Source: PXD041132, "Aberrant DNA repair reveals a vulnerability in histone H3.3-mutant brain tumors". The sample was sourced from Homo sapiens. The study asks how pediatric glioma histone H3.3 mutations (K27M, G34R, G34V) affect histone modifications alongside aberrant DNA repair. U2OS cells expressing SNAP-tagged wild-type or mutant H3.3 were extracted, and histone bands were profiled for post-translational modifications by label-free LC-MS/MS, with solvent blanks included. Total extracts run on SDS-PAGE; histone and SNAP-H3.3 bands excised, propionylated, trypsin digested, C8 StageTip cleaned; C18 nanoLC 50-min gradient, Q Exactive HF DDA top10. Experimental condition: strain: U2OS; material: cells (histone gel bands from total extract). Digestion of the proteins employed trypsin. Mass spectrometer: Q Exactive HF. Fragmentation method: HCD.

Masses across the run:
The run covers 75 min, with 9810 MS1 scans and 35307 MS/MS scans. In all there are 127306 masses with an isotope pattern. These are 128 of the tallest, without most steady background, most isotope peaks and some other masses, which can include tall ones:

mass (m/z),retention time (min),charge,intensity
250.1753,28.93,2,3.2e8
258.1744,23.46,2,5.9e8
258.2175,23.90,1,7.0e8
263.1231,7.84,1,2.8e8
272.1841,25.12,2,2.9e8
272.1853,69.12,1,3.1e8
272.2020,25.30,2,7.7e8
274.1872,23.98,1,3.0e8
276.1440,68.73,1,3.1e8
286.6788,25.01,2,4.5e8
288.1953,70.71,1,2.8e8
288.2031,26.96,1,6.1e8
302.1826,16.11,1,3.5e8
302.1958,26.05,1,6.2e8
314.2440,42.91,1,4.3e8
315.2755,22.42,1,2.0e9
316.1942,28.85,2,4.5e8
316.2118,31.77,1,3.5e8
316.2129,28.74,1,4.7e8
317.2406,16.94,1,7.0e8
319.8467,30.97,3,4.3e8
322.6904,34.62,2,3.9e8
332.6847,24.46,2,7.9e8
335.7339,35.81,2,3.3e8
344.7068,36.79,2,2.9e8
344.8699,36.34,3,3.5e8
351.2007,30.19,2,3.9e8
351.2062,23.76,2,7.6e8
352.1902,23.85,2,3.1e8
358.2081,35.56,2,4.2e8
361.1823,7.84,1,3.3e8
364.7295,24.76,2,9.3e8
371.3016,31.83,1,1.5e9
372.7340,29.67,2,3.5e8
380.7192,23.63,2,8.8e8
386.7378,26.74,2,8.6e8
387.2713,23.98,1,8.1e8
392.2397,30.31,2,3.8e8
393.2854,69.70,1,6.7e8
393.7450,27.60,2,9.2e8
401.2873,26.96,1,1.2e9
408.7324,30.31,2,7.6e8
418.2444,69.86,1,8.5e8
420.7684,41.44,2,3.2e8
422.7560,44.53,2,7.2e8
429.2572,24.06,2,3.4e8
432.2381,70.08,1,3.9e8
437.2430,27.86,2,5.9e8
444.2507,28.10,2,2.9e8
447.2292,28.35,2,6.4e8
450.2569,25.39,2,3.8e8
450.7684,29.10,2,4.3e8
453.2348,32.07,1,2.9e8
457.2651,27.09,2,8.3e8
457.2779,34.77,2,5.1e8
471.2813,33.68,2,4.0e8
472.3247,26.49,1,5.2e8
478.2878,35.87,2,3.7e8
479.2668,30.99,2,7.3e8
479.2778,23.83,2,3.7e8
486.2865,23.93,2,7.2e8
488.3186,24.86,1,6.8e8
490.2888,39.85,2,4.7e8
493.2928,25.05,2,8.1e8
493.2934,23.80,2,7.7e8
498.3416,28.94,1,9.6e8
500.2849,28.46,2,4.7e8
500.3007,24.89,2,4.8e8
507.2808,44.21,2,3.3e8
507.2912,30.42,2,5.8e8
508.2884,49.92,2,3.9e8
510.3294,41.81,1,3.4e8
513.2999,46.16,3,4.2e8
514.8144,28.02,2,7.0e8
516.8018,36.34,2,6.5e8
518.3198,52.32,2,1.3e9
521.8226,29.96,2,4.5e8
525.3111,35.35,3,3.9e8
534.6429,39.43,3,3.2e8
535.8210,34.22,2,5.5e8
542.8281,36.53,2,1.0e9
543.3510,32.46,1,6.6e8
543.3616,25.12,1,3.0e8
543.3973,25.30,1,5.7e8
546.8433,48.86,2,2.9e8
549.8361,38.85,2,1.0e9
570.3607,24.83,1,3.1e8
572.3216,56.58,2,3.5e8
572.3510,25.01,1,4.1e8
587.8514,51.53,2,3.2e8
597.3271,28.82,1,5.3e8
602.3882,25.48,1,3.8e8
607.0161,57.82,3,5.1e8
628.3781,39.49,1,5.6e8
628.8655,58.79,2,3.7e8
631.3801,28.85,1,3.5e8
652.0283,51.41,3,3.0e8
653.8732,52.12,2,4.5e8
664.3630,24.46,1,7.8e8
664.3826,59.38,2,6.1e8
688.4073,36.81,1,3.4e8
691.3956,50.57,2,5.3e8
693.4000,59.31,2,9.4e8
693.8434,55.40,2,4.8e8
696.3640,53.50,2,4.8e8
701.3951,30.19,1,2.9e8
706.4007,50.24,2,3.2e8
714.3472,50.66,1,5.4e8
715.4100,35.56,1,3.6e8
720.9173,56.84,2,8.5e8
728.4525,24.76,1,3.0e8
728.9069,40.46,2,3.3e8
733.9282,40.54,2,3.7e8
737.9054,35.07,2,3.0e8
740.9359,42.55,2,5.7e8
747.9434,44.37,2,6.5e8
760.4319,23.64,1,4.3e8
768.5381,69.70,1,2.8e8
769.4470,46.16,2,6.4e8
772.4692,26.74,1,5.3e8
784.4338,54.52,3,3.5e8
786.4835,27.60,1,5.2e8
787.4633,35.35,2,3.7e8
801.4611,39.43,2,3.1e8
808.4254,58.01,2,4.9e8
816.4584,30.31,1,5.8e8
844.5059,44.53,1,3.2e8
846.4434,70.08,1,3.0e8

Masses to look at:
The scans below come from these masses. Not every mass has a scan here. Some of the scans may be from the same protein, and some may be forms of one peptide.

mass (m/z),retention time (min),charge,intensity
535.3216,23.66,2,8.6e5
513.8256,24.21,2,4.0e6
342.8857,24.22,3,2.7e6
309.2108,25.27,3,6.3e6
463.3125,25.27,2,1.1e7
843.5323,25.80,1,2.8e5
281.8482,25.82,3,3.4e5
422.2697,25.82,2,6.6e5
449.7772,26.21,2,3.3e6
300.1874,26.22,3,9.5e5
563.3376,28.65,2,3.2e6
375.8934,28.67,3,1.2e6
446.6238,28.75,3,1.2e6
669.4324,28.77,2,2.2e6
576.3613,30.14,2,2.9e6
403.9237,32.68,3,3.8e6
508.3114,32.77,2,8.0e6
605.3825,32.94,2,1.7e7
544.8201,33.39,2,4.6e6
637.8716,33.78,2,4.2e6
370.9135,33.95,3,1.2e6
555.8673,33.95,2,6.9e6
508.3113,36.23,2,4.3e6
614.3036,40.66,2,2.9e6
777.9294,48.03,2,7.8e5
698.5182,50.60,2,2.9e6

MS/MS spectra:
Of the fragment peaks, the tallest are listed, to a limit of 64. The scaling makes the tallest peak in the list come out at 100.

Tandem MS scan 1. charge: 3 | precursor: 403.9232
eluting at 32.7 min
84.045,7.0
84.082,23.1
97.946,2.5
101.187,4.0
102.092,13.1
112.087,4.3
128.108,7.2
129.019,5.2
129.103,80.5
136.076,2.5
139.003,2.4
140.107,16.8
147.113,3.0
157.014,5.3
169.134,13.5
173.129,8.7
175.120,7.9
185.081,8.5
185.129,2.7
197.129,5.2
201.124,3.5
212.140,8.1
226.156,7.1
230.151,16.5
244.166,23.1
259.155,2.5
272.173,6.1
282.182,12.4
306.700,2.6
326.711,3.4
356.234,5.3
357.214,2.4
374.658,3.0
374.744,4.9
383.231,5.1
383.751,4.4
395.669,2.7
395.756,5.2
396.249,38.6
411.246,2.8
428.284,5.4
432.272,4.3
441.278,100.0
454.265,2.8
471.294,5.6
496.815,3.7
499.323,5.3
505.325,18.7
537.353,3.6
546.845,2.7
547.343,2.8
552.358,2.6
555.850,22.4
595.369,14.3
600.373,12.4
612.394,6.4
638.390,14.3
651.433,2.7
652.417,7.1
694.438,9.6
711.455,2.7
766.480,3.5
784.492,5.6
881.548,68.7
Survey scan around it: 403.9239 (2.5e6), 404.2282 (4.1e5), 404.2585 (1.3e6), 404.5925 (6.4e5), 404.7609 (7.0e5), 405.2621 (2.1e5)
Best match: VTKPK[Propionyl]TAK[Propionyl]PK
Match confidence: 90%
Alternative assignments: none close
Fragment assignments:
| m/z | ion |
|---|---|
| 84.082 | imm(K-NH3) |
| 129.103 | y(1)-H2O |
| 147.113 | y(1) |
| 173.129 | a(2) |
| 201.124 | b(2) |
| 212.140 | internal TK-H2O |
| 226.156 | y(2)-H2O |
| 230.151 | internal TK |
| 244.166 | y(2) |
| 282.182 | internal PK[Propionyl] |
| 357.214 | internal K[Propionyl]TA |
| 383.231 | b(7)-NH3^2 |
| 428.284 | y(3) |
| 432.272 | y(7)-H2O^2 |
| 441.278 | y(7)^2 |
| 454.265 | internal PK[Propionyl]TA |
| 496.815 | y(8)-NH3^2 |
| 499.323 | y(4) |
| 505.325 | y(8)^2 |
| 546.845 | y(9)-H2O^2 |
| 547.343 | y(9)-H2O^2 isotope |
| 555.850 | y(9)^2 |
| 600.373 | y(5) |
| 638.390 | internal PK[Propionyl]TAK[Propionyl] |
| 766.480 | y(6)-H2O |
| 784.492 | y(6) |
| 881.548 | y(7) |

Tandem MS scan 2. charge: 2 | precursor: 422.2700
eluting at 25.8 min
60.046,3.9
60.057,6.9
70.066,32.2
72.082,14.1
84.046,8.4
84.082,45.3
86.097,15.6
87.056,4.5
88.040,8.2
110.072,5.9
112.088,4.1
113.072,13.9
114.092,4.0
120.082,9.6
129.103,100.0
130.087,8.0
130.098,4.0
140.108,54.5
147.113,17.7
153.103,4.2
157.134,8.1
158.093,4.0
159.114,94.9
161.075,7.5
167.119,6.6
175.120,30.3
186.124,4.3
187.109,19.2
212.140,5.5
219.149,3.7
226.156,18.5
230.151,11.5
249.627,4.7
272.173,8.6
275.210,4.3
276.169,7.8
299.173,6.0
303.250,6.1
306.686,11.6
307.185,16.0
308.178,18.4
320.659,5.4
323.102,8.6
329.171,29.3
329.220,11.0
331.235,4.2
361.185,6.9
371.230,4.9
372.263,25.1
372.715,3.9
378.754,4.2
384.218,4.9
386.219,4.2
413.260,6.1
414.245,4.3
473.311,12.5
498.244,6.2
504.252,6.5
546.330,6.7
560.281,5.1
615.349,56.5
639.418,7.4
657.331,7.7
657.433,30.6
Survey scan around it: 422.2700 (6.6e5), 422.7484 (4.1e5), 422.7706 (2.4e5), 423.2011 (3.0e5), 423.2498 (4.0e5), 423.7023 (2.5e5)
Best match: SVK[Propionyl]TPKK
Match confidence: 90%
Alternative assignments: none close
Fragment assignments:
| m/z | ion |
|---|---|
| 60.046 | a(1) |
| 70.066 | imm(P) |
| 72.082 | imm(V) |
| 84.082 | imm(K-NH3) |
| 129.103 | y(1)-H2O |
| 130.087 | y(1)-NH3 |
| 147.113 | y(1) |
| 159.114 | a(2) |
| 187.109 | b(2) |
| 275.210 | y(2) |
| 329.220 | y(5)^2 |
| 371.230 | b(3) |
| 372.263 | y(3) |
| 378.754 | y(6)^2 |
| 473.311 | y(4) |
| 639.418 | y(5)-H2O |
| 657.433 | y(5) |

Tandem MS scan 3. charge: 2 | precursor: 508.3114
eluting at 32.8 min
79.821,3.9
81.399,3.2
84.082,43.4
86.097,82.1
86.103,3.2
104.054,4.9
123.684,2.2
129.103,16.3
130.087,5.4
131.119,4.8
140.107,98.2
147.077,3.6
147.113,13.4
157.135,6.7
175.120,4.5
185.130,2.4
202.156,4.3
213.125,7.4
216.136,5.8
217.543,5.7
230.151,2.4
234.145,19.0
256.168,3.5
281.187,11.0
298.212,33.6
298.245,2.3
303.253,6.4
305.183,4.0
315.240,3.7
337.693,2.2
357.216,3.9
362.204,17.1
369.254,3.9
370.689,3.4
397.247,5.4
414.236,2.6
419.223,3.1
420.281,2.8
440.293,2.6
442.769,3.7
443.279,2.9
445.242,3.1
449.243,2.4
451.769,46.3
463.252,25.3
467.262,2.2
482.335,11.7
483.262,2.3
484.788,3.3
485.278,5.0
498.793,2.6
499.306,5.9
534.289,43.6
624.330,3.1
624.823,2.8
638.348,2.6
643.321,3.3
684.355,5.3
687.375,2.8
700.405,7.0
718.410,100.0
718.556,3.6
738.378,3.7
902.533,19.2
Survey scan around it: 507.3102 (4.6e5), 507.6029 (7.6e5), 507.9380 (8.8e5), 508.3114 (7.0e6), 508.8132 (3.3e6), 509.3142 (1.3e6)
Best match: LK[Propionyl]K[Propionyl]ATGASK
Match confidence: 90%
Alternative assignments: none close
Fragment assignments:
| m/z | ion |
|---|---|
| 84.082 | imm(K-NH3) |
| 86.097 | imm(L/I) |
| 129.103 | y(1)-H2O |
| 130.087 | y(1)-NH3 |
| 147.113 | y(1) |
| 216.136 | y(2)-H2O |
| 234.145 | y(2) |
| 256.168 | internal K[Propionyl]A |
| 281.187 | b(2)-NH3 |
| 298.212 | b(2) |
| 305.183 | y(3) |
| 357.216 | internal K[Propionyl]AT |
| 362.204 | y(4) |
| 414.236 | internal K[Propionyl]ATG |
| 442.769 | y(8)-H2O^2 |
| 445.242 | y(5)-H2O |
| 451.769 | y(8)^2 |
| 463.252 | y(5) |
| 482.335 | b(3) |
| 499.306 | precursor-H2O^2 |
| 534.289 | y(6) |
| 700.405 | y(7)-H2O |
| 718.410 | y(7) |
| 902.533 | y(8) |

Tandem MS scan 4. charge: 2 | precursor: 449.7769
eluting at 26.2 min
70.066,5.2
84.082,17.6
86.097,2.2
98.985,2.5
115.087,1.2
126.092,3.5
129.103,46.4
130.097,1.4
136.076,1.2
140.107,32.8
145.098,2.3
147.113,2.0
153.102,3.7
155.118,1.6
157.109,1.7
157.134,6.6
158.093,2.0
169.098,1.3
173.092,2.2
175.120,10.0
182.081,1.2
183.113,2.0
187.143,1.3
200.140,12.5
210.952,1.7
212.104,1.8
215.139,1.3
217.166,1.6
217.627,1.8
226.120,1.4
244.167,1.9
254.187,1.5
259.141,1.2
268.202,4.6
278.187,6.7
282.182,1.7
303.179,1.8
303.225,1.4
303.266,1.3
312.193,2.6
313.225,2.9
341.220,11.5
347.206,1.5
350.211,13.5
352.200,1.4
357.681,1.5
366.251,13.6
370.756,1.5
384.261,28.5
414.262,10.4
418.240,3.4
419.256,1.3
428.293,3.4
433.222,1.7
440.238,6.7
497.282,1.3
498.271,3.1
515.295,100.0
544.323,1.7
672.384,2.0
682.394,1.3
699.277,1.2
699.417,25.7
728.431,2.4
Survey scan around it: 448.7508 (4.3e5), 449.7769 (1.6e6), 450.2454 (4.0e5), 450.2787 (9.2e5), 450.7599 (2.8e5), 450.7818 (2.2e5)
Best match: AKK[Propionyl]PAATR
Match confidence: 90%
Alternative assignments: none close
Fragment assignments:
| m/z | ion |
|---|---|
| 70.066 | imm(P) |
| 84.082 | imm(K-NH3) |
| 145.098 | internal AT-CO |
| 157.109 | y(1)-H2O |
| 158.093 | y(1)-NH3 |
| 169.098 | internal PA |
| 173.092 | internal AT |
| 175.120 | y(1) |
| 183.113 | b(2)-NH3 |
| 200.140 | b(2) |
| 254.187 | internal K[Propionyl]P-CO |
| 259.141 | y(2)-NH3 |
| 282.182 | internal K[Propionyl]P |
| 313.225 | internal KK[Propionyl] |
| 347.206 | y(3) |
| 350.211 | y(6)^2 |
| 366.251 | b(3)-H2O |
| 384.261 | b(3) |
| 414.262 | y(7)^2 |
| 418.240 | y(4) |
| 497.282 | y(5)-H2O |
| 498.271 | y(5)-NH3 |
| 515.295 | y(5) |
| 682.394 | y(6)-NH3 |
| 699.417 | y(6) |

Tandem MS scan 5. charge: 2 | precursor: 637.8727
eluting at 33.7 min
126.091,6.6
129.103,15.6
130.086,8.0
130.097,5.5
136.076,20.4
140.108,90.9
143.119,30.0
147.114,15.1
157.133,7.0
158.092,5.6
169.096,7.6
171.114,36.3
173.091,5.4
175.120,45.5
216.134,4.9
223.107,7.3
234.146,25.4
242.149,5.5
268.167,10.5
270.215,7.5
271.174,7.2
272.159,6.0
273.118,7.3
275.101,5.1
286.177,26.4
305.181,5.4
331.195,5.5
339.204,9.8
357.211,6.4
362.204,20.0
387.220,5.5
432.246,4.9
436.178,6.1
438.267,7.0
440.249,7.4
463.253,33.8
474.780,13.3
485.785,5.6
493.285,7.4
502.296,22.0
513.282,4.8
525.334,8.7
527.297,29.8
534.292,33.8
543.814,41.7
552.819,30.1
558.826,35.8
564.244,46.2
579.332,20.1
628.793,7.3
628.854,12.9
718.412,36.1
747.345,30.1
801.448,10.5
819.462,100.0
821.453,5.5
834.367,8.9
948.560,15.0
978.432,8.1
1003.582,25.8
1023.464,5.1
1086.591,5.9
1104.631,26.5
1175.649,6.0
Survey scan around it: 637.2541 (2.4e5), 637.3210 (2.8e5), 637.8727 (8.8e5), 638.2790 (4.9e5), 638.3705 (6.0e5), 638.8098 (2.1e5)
Best match: VATK[Propionyl]TK[Propionyl]ATGASK
Match confidence: 90%
Alternative assignments: none close
Fragment assignments:
| m/z | ion |
|---|---|
| 129.103 | y(1)-H2O |
| 130.086 | y(1)-NH3 |
| 143.119 | a(2) |
| 147.114 | y(1) |
| 171.114 | b(2) |
| 173.091 | internal AT |
| 216.134 | y(2)-H2O |
| 234.146 | y(2) |
| 268.167 | internal TK[Propionyl]-H2O |
| 272.159 | b(3) |
| 286.177 | internal TK[Propionyl] |
| 305.181 | y(3) |
| 362.204 | y(4) |
| 463.253 | y(5) |
| 485.785 | b(9)^2 |
| 493.285 | y(9)-H2O^2 |
| 502.296 | y(9)^2 |
| 534.292 | y(6) |
| 543.814 | y(10)-H2O^2 |
| 552.819 | y(10)^2 |
| 579.332 | y(11)-H2O^2 |
| 718.412 | y(7) |
| 801.448 | y(8)-H2O |
| 819.462 | y(8) |
| 1003.582 | y(9) |
| 1104.631 | y(10) |

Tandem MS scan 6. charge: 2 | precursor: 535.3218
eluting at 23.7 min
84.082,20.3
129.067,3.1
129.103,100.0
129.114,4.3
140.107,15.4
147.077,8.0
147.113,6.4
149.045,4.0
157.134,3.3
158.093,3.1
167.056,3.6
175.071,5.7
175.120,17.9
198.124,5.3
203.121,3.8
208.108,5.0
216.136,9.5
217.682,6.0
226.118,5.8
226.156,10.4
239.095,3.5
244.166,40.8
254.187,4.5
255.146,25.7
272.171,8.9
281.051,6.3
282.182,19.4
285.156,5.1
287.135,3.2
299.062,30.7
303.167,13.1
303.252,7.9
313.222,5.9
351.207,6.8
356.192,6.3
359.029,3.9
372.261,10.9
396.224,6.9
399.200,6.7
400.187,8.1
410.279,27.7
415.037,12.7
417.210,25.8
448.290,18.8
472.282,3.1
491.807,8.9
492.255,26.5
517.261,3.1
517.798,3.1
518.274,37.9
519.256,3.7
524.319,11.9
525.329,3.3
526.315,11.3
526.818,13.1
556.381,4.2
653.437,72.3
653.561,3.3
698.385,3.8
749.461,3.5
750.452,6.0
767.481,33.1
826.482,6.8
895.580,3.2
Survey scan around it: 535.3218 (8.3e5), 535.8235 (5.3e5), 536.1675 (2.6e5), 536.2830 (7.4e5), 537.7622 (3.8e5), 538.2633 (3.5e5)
Best match: SSKNPK[Propionyl]KPK
Match confidence: 90%
Alternative assignments: none close
Fragment assignments:
| m/z | ion |
|---|---|
| 84.082 | imm(K-NH3) |
| 129.103 | y(1)-H2O |
| 147.077 | a(2) |
| 147.113 | y(1) |
| 175.071 | b(2) |
| 226.156 | y(2)-H2O |
| 244.166 | y(2) |
| 285.156 | b(3)-H2O |
| 303.167 | b(3) |
| 372.261 | y(3) |
| 396.224 | internal NPK[Propionyl] |
| 399.200 | b(4)-H2O |
| 400.187 | b(4)-NH3 |
| 410.279 | internal PK[Propionyl]K |
| 417.210 | b(4) |
| 448.290 | y(7)^2 |
| 491.807 | y(8)^2 |
| 524.319 | internal KNPK[Propionyl] |
| 526.315 | precursor-H2O^2 |
| 526.818 | precursor-H2O^2 isotope |
| 556.381 | y(4) |
| 653.437 | y(5) |
| 698.385 | b(6) |
| 750.452 | y(6)-NH3 |
| 767.481 | y(6) |
| 826.482 | b(7) |
| 895.580 | y(7) |

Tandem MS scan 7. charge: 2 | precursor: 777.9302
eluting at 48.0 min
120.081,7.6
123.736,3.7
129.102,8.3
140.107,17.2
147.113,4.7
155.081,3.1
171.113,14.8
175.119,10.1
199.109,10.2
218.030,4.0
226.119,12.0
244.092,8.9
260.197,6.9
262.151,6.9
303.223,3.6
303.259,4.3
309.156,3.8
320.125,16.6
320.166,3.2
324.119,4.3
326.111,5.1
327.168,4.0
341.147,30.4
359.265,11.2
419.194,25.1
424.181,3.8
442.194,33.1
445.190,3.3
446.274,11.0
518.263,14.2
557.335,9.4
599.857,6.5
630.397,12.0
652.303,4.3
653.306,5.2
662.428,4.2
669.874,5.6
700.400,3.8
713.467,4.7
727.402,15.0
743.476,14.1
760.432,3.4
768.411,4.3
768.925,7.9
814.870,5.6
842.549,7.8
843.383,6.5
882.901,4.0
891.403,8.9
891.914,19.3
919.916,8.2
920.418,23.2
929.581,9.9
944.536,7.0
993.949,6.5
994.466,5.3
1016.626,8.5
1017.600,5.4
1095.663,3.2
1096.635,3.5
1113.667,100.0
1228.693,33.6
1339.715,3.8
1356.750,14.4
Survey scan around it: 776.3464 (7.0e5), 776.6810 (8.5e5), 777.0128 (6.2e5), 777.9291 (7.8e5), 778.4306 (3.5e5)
Best match: TPQDPSSVLK[Propionyl]K[Propionyl]SR
Match confidence: 90%
Alternative assignments: none close
Fragment assignments:
| m/z | ion |
|---|---|
| 171.113 | a(2) |
| 175.119 | y(1) |
| 199.109 | b(2) |
| 226.119 | internal PQ |
| 244.092 | internal QD |
| 262.151 | y(2) |
| 309.156 | b(3)-H2O |
| 327.168 | b(3) |
| 341.147 | internal PQD |
| 424.181 | b(4)-H2O |
| 442.194 | b(4) |
| 446.274 | y(3) |
| 557.335 | y(9)^2 |
| 630.397 | y(4) |
| 669.874 | y(11)-H2O^2 |
| 727.402 | y(12)^2 |
| 743.476 | y(5) |
| 768.925 | precursor-H2O^2 |
| 842.549 | y(6) |
| 929.581 | y(7) |
| 1095.663 | y(9)-H2O |
| 1096.635 | y(9)-NH3 |
| 1113.667 | y(9) |
| 1228.693 | y(10) |
| 1339.715 | y(11)-NH3 |
| 1356.750 | y(11) |

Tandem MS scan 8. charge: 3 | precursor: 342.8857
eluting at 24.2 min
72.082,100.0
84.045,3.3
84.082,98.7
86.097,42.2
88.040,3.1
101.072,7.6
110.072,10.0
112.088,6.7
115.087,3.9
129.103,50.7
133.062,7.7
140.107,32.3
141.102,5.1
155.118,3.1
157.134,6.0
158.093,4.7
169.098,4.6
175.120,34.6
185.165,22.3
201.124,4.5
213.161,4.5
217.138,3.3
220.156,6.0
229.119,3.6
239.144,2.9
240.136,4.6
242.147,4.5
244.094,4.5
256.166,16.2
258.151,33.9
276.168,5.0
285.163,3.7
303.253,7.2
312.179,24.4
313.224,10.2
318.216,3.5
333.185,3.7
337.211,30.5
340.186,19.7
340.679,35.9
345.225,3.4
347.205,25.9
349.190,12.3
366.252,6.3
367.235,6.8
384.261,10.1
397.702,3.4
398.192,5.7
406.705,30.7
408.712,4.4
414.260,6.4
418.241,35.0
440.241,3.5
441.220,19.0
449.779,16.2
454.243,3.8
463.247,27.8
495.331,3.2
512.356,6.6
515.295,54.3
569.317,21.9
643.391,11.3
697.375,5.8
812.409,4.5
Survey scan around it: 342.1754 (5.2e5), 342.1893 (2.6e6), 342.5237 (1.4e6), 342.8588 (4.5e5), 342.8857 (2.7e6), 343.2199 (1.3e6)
Relative to scan 4, the neutral mass is about 128.10 Da heavier. The peaks in common include that scan's y(1), y(3), y(4), y(5) and y(7)^2. Shifted by that mass: that scan's b(3) to 512.356 (b(4) here).
Best match: KAK[Propionyl]KPAATR
Match confidence: 85%
Alternative assignments: other [15%]
Fragment assignments:
| m/z | ion |
|---|---|
| 84.082 | imm(K-NH3) |
| 112.088 | imm(R-NH3) |
| 158.093 | y(1)-NH3 |
| 175.120 | y(1) |
| 240.136 | internal PAA |
| 258.151 | y(5)^2 |
| 276.168 | y(2) |
| 337.211 | precursor-NH3^3 |
| 347.205 | y(3) |
| 366.252 | b(3)-H2O |
| 367.235 | b(3)-NH3 |
| 384.261 | b(3) |
| 414.260 | y(7)^2 |
| 418.241 | y(4) |
| 449.779 | y(8)^2 |
| 495.331 | b(4)-NH3 |
| 512.356 | b(4) |
| 515.295 | y(5) |
| 643.391 | y(6) |

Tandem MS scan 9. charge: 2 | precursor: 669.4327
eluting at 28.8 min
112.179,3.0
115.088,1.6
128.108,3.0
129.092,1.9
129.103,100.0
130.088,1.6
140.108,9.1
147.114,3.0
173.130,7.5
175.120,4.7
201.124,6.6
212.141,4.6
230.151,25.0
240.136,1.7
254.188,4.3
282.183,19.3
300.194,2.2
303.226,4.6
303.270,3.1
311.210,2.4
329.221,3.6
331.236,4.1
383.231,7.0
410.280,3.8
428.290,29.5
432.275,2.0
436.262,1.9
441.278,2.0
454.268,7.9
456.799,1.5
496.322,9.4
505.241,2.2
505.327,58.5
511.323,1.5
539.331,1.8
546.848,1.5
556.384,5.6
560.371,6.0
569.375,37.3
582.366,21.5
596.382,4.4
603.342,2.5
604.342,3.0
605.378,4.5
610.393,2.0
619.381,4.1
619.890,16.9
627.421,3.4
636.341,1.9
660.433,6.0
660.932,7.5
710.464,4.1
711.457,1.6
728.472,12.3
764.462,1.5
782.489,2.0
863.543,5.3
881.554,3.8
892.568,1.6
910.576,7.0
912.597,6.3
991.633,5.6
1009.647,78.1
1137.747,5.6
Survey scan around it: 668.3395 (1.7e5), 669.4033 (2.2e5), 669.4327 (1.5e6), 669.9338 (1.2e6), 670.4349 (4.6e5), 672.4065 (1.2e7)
Compared with scan 1, this peptide measures about 128.10 Da heavier. Recurring here: that scan's b(2) and y(1). Moved by the same mass: scan 1's y(3) to 556.384 (y(4) here), y(4) to 627.421 (y(5) here), y(5) to 728.472 (y(6) here), y(6) to 912.597 (y(7) here), y(7) to 1009.647 (y(8) here).
Best match: VTKPK[Propionyl]TAKPK[Propionyl]K
Match confidence: 90%
Alternative assignments: none close
Fragment assignments:
| m/z | ion |
|---|---|
| 129.103 | y(1)-H2O |
| 130.088 | y(1)-NH3 |
| 147.114 | y(1) |
| 173.130 | a(2) |
| 201.124 | b(2) |
| 212.141 | internal TK-H2O |
| 230.151 | internal TK |
| 254.188 | internal PK[Propionyl]-CO |
| 282.183 | internal PK[Propionyl] |
| 311.210 | b(3)-H2O |
| 329.221 | b(3) |
| 331.236 | y(2) |
| 383.231 | b(7)-NH3^2 |
| 410.280 | y(3)-H2O |
| 428.290 | y(3) |
| 454.268 | internal PK[Propionyl]TA |
| 456.799 | y(7)^2 |
| 496.322 | y(8)-H2O^2 |
| 505.327 | y(8)^2 |
| 511.323 | internal TKPK[Propionyl] |
| 556.384 | y(4) |
| 560.371 | y(9)-H2O^2 |
| 569.375 | y(9)^2 |
| 582.366 | internal PK[Propionyl]TAK |
| 596.382 | b(10)^2 |
| 610.393 | b(5) |
| 627.421 | y(5) |
| 660.433 | precursor-H2O^2 |
| 660.932 | precursor-H2O^2 isotope |
| 710.464 | y(6)-H2O |
| 728.472 | y(6) |
| 782.489 | b(7) |
| 892.568 | b(8)-H2O |
| 910.576 | b(8) |
| 912.597 | y(7) |
| 991.633 | y(8)-H2O |
| 1009.647 | y(8) |
| 1137.747 | y(9) |

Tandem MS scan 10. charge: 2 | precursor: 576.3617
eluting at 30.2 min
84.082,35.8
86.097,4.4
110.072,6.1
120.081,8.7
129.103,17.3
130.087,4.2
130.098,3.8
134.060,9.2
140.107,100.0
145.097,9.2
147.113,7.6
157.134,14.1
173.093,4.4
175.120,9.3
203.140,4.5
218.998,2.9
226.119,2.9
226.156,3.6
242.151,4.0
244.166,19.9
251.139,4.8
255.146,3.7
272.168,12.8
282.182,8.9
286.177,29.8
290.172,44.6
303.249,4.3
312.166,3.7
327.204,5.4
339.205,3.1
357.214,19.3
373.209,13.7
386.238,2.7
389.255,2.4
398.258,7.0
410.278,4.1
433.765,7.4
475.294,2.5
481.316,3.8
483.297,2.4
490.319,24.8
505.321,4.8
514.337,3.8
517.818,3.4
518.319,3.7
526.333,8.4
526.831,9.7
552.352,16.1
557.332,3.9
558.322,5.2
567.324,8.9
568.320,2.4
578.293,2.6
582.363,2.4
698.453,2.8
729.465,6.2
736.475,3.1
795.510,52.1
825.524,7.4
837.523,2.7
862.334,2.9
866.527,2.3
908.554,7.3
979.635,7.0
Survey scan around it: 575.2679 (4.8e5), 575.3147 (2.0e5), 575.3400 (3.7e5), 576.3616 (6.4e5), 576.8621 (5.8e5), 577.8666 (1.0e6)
Best match: TAK[Propionyl]PK[Propionyl]KAAPK
Match confidence: 75%
Alternative assignments: TAK[Propionyl]PKK[Propionyl]AAPK [15%]
Fragment assignments under the best match:
| m/z | ion |
|---|---|
| 84.082 | imm(K-NH3) |
| 129.103 | y(1)-H2O |
| 130.087 | y(1)-NH3 |
| 145.097 | a(2) |
| 147.113 | y(1) |
| 173.093 | b(2) |
| 226.156 | y(2)-H2O |
| 244.166 | y(2) |
| 339.205 | b(3)-H2O |
| 357.214 | b(3) |
| 386.238 | y(4) |
| 398.258 | y(7)^2 |
| 410.278 | internal PK[Propionyl]K |
| 481.316 | internal PK[Propionyl]KA |
| 490.319 | y(8)^2 |
| 514.337 | y(5) |
| 552.352 | internal PK[Propionyl]KAA |
| 698.453 | y(6) |
| 795.510 | y(7) |
| 837.523 | b(7) |
| 908.554 | b(8) |
| 979.635 | y(8) |

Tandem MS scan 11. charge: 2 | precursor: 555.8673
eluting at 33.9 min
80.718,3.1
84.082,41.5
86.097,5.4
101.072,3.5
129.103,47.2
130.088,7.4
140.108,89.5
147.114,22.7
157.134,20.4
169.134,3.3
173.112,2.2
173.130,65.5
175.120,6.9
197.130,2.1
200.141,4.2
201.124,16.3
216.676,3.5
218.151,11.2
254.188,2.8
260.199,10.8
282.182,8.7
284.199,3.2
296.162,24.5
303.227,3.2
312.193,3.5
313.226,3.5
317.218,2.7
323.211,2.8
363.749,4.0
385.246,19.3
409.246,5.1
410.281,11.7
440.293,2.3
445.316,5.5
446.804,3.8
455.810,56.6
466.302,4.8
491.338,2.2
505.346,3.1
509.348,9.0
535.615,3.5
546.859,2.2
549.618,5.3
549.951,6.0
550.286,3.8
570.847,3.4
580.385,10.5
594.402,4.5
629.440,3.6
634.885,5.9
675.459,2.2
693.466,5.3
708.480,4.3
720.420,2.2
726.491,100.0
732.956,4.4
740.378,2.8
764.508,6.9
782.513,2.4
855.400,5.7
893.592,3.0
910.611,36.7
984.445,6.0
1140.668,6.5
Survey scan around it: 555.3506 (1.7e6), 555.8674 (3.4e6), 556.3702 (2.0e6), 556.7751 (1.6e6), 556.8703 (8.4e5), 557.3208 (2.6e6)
Best match: TVK[Propionyl]PK[Propionyl]KVAK
Match confidence: 90%
Alternative assignments: none close
Fragment assignments:
| m/z | ion |
|---|---|
| 84.082 | imm(K-NH3) |
| 129.103 | y(1)-H2O |
| 130.088 | y(1)-NH3 |
| 147.114 | y(1) |
| 173.130 | a(2) |
| 200.141 | y(2)-H2O |
| 201.124 | b(2) |
| 218.151 | y(2) |
| 254.188 | internal K[Propionyl]P-CO |
| 282.182 | internal K[Propionyl]P |
| 284.199 | internal VK[Propionyl] |
| 313.226 | internal K[Propionyl]K |
| 317.218 | y(3) |
| 363.749 | y(6)^2 |
| 385.246 | b(3) |
| 410.281 | internal PK[Propionyl]K |
| 445.316 | y(4) |
| 455.810 | y(7)^2 |
| 466.302 | internal K[Propionyl]PK[Propionyl] |
| 505.346 | y(8)^2 |
| 509.348 | internal PK[Propionyl]KV |
| 546.859 | precursor-H2O^2 |
| 580.385 | internal PK[Propionyl]KVA |
| 594.402 | internal K[Propionyl]PK[Propionyl]K |
| 629.440 | y(5) |
| 726.491 | y(6) |
| 893.592 | b(7) |
| 910.611 | y(7) |

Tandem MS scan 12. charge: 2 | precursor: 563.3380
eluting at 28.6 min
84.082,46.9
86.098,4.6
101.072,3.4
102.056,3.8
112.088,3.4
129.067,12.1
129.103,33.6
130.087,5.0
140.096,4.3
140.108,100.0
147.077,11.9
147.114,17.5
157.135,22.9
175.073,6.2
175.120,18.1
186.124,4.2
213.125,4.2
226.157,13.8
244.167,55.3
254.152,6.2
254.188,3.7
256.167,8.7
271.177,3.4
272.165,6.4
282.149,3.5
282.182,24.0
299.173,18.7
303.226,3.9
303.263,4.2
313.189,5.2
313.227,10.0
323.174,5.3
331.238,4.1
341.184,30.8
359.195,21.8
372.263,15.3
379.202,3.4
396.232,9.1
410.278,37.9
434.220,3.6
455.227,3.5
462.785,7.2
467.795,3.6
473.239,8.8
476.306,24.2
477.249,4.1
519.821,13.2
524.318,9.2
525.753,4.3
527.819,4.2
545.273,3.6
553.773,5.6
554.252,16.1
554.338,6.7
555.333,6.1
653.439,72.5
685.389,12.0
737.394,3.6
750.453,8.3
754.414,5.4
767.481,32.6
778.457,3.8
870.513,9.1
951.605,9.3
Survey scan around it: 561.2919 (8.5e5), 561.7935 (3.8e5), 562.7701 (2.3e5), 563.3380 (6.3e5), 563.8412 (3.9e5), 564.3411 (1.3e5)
Compared with scan 6, the neutral mass is about 56.03 Da heavier. Recurring here: scan 6's b(2), y(1), y(2), y(3), y(5) and y(6). Shifted by that mass, divided by the ion's charge: that scan's b(3) to 359.195, b(4) to 473.239, b(6) to 754.414, y(7) to 951.605, y(7)^2 to 476.306.
Best match: SSK[Propionyl]NPK[Propionyl]KPK
Match confidence: 90%
Alternative assignments: none close
Fragment assignments:
| m/z | ion |
|---|---|
| 84.082 | imm(K-NH3) |
| 129.103 | y(1)-H2O |
| 130.087 | y(1)-NH3 |
| 147.077 | a(2) |
| 147.114 | y(1) |
| 175.073 | b(2) |
| 226.157 | y(2)-H2O |
| 244.167 | y(2) |
| 254.188 | internal PK[Propionyl]-CO |
| 271.177 | internal K[Propionyl]N-CO |
| 282.182 | internal PK[Propionyl] |
| 299.173 | internal K[Propionyl]N |
| 313.227 | internal K[Propionyl]K |
| 341.184 | b(3)-H2O |
| 359.195 | b(3) |
| 372.263 | y(3) |
| 410.278 | internal PK[Propionyl]K |
| 455.227 | b(4)-H2O |
| 467.795 | y(7)-NH3^2 |
| 473.239 | b(4) |
| 476.306 | y(7)^2 |
| 519.821 | y(8)^2 |
| 554.338 | precursor-H2O^2 |
| 653.439 | y(5) |
| 737.394 | b(6)-NH3 |
| 750.453 | y(6)-NH3 |
| 754.414 | b(6) |
| 767.481 | y(6) |
| 951.605 | y(7) |

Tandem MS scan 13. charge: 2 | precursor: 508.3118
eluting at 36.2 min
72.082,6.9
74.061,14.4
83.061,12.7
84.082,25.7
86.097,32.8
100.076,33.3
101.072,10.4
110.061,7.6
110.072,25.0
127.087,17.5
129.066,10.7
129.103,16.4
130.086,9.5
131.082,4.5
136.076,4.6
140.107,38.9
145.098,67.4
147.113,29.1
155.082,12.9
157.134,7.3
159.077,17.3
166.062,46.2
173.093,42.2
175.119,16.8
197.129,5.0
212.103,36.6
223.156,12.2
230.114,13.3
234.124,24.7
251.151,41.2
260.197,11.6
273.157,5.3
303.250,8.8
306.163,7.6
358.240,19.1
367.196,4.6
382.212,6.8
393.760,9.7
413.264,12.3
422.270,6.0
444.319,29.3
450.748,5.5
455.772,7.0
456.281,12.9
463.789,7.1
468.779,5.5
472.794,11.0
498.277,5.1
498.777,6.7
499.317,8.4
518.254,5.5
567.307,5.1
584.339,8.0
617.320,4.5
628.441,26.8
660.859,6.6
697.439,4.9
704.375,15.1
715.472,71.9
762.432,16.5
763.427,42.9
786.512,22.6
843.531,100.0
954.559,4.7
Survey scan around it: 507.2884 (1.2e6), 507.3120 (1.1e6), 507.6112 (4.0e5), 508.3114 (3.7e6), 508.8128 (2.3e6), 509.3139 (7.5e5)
Best match: ATGASK[Propionyl]K[Propionyl]LK
Match confidence: 90%
Alternative assignments: none close
Fragment assignments:
| m/z | ion |
|---|---|
| 74.061 | imm(T) |
| 84.082 | imm(K-NH3) |
| 86.097 | imm(L/I) |
| 101.072 | internal GA-CO |
| 129.066 | internal GA |
| 129.103 | y(1)-H2O |
| 130.086 | y(1)-NH3 |
| 131.082 | internal TG-CO |
| 145.098 | a(2) |
| 147.113 | y(1) |
| 155.082 | b(2)-H2O |
| 159.077 | internal TG |
| 173.093 | b(2) |
| 212.103 | b(3)-H2O |
| 230.114 | b(3) |
| 260.197 | y(2) |
| 358.240 | y(5)^2 |
| 393.760 | y(6)^2 |
| 413.264 | y(7)-H2O^2 |
| 422.270 | y(7)^2 |
| 444.319 | y(3) |
| 456.281 | internal SK[Propionyl]K[Propionyl] |
| 463.789 | y(8)-H2O^2 |
| 472.794 | y(8)^2 |
| 628.441 | y(4) |
| 715.472 | y(5) |
| 786.512 | y(6) |
| 843.531 | y(7) |

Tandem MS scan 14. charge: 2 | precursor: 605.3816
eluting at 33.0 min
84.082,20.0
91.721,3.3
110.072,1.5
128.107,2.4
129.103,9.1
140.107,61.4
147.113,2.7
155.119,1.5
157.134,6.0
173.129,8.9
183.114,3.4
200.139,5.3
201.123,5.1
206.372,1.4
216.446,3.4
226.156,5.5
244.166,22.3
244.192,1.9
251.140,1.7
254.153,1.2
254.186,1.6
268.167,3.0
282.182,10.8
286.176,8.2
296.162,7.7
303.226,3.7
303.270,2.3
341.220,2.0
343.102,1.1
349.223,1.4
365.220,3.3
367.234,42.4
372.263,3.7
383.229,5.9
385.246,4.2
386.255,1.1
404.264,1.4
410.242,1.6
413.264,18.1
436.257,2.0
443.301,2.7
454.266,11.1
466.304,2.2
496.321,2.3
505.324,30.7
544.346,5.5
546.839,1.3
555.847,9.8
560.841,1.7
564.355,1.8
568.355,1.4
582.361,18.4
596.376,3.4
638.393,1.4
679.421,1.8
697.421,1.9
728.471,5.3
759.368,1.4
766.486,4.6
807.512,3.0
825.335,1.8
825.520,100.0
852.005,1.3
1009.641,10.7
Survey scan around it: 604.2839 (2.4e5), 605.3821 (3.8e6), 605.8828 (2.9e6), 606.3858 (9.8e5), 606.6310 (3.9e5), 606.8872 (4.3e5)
The same neutral mass as scan 1, at another charge and at about the same time. A modification may sit on another residue here, which would move the fragments between the two sites. The peaks in common include that scan's b(2), y(1), y(2), y(8)^2 and y(9)^2.
Best match: VTK[Propionyl]PK[Propionyl]TAKPK
Match confidence: 90%
Alternative assignments: none close
Fragment assignments:
| m/z | ion |
|---|---|
| 84.082 | imm(K-NH3) |
| 129.103 | y(1)-H2O |
| 147.113 | y(1) |
| 173.129 | a(2) |
| 183.114 | b(2)-H2O |
| 200.139 | internal AK |
| 201.123 | b(2) |
| 226.156 | y(2)-H2O |
| 244.166 | y(2) |
| 254.186 | internal K[Propionyl]P-CO |
| 268.167 | internal TK[Propionyl]-H2O |
| 282.182 | internal K[Propionyl]P |
| 286.176 | internal TK[Propionyl] |
| 365.220 | internal TK[Propionyl]P-H2O |
| 367.234 | b(3)-H2O |
| 372.263 | y(3) |
| 383.229 | internal TK[Propionyl]P |
| 385.246 | b(3) |
| 413.264 | y(7)^2 |
| 443.301 | y(4) |
| 454.266 | internal PK[Propionyl]TA |
| 466.304 | internal K[Propionyl]PK[Propionyl] |
| 496.321 | y(8)-H2O^2 |
| 505.324 | y(8)^2 |
| 544.346 | y(5) |
| 546.839 | y(9)-H2O^2 |
| 555.847 | y(9)^2 |
| 582.361 | internal PK[Propionyl]TAK |
| 596.376 | precursor-H2O^2 |
| 728.471 | y(6) |
| 807.512 | y(7)-H2O |
| 825.520 | y(7) |
| 1009.641 | y(8) |

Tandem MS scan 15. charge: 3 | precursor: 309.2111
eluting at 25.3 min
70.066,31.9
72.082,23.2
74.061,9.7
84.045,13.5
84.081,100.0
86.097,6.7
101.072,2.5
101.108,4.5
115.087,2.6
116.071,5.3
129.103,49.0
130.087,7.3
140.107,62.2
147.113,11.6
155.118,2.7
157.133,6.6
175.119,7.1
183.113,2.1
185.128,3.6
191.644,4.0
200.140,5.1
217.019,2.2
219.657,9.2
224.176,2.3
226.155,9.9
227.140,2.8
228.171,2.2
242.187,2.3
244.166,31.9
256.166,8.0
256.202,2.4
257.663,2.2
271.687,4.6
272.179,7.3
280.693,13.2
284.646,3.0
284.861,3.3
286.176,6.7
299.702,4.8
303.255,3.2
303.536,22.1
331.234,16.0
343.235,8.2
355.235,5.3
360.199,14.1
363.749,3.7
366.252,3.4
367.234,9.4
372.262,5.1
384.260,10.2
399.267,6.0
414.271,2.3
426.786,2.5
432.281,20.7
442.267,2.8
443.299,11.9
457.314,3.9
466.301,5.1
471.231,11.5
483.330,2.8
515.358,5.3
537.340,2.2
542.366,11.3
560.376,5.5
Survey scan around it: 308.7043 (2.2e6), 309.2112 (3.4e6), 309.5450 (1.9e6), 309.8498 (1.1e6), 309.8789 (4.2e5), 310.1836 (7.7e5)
Best match: KPKTVKPK
Match confidence: 95%
Alternative assignments: none close
Fragment assignments:
| m/z | ion |
|---|---|
| 70.066 | imm(P) |
| 72.082 | imm(V) |
| 74.061 | y(1)^2 |
| 84.081 | imm(K-NH3) |
| 101.108 | a(1) |
| 129.103 | y(1)-H2O |
| 130.087 | y(1)-NH3 |
| 147.113 | y(1) |
| 226.155 | b(2) |
| 227.140 | y(2)-NH3 |
| 244.166 | y(2) |
| 303.536 | precursor-NH3^3 |
| 355.235 | y(3)-NH3 |
| 372.262 | y(3) |
| 399.267 | y(7)^2 |
| 457.314 | internal KTVK |
| 537.340 | b(5)-NH3 |

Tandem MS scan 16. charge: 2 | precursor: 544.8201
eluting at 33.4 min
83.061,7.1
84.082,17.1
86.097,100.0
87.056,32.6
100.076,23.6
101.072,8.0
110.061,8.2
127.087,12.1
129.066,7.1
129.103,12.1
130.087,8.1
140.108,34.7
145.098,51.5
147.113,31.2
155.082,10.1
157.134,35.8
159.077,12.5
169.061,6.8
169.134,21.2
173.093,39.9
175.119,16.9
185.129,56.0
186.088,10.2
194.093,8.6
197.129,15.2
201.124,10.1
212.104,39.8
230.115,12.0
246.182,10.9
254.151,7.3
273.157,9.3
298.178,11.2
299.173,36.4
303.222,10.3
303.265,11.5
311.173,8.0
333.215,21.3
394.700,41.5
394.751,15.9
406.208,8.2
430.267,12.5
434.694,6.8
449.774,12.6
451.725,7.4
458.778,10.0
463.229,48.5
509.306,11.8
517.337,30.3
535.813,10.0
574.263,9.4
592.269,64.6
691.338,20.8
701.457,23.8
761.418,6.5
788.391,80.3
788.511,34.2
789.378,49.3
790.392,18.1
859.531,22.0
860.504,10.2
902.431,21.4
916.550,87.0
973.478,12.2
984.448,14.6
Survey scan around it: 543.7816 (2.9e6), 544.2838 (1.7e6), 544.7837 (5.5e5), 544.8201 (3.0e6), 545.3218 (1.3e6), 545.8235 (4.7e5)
Best match: ATGASK[Propionyl]K[Propionyl]SVK
Match confidence: 90%
Alternative assignments: none close
Fragment assignments:
| m/z | ion |
|---|---|
| 84.082 | imm(K-NH3) |
| 129.103 | y(1)-H2O |
| 130.087 | y(1)-NH3 |
| 145.098 | a(2) |
| 147.113 | y(1) |
| 155.082 | b(2)-H2O |
| 173.093 | b(2) |
| 212.104 | b(3)-H2O |
| 230.115 | b(3) |
| 246.182 | y(2) |
| 333.215 | y(3) |
| 394.751 | y(6)^2 |
| 430.267 | y(7)^2 |
| 449.774 | y(8)-H2O^2 |
| 458.778 | y(8)^2 |
| 509.306 | y(9)^2 |
| 517.337 | y(4) |
| 535.813 | precursor-H2O^2 |
| 701.457 | y(5) |
| 859.531 | y(7) |
| 916.550 | y(8) |

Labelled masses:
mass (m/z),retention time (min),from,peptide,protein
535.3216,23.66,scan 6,SSKNPK[Propionyl]KPK,H1-1
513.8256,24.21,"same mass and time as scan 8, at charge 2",KAK[Propionyl]KPAATR,H1-1
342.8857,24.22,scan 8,KAK[Propionyl]KPAATR,H1-1
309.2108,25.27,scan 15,KPKTVKPK,H1-1
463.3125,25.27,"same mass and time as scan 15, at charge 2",KPKTVKPK,H1-1
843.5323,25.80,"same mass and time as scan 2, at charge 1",SVK[Propionyl]TPKK,H1-1
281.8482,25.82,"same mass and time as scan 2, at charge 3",SVK[Propionyl]TPKK,H1-1
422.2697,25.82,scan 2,SVK[Propionyl]TPKK,H1-1
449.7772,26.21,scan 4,AKK[Propionyl]PAATR,H1-1
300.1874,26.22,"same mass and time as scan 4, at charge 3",AKK[Propionyl]PAATR,H1-1
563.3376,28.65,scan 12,SSK[Propionyl]NPK[Propionyl]KPK,H1-1
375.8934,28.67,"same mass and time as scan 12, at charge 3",SSK[Propionyl]NPK[Propionyl]KPK,H1-1
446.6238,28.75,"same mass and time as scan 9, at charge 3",VTKPK[Propionyl]TAKPK[Propionyl]K,H1-1
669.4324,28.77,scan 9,VTKPK[Propionyl]TAKPK[Propionyl]K,H1-1
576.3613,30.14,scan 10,TAK[Propionyl]PK[Propionyl]KAAPK (site uncertain),H1-1
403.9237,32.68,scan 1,VTKPK[Propionyl]TAK[Propionyl]PK,H1-1
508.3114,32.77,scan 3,LK[Propionyl]K[Propionyl]ATGASK,H1-1
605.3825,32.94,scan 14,VTK[Propionyl]PK[Propionyl]TAKPK,H1-1
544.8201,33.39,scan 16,ATGASK[Propionyl]K[Propionyl]SVK,H1-1
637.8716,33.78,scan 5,VATK[Propionyl]TK[Propionyl]ATGASK,H1-1
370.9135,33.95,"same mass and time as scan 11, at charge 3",TVK[Propionyl]PK[Propionyl]KVAK,H1-1
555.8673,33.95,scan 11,TVK[Propionyl]PK[Propionyl]KVAK,H1-1
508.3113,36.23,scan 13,ATGASK[Propionyl]K[Propionyl]LK,H1-1
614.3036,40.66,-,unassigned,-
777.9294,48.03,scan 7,TPQDPSSVLK[Propionyl]K[Propionyl]SR,GNL1
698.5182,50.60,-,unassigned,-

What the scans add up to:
- Scans 1, 2, 3, 4, 5, 6, 8, 9, 10, 11, 12, 13, 14, 15 and 16: 13 peptides of Histone H1.1 (H1-1, Q02539). These scans cover residues 126-163, 165-182 and 199-213 of its 215 residues.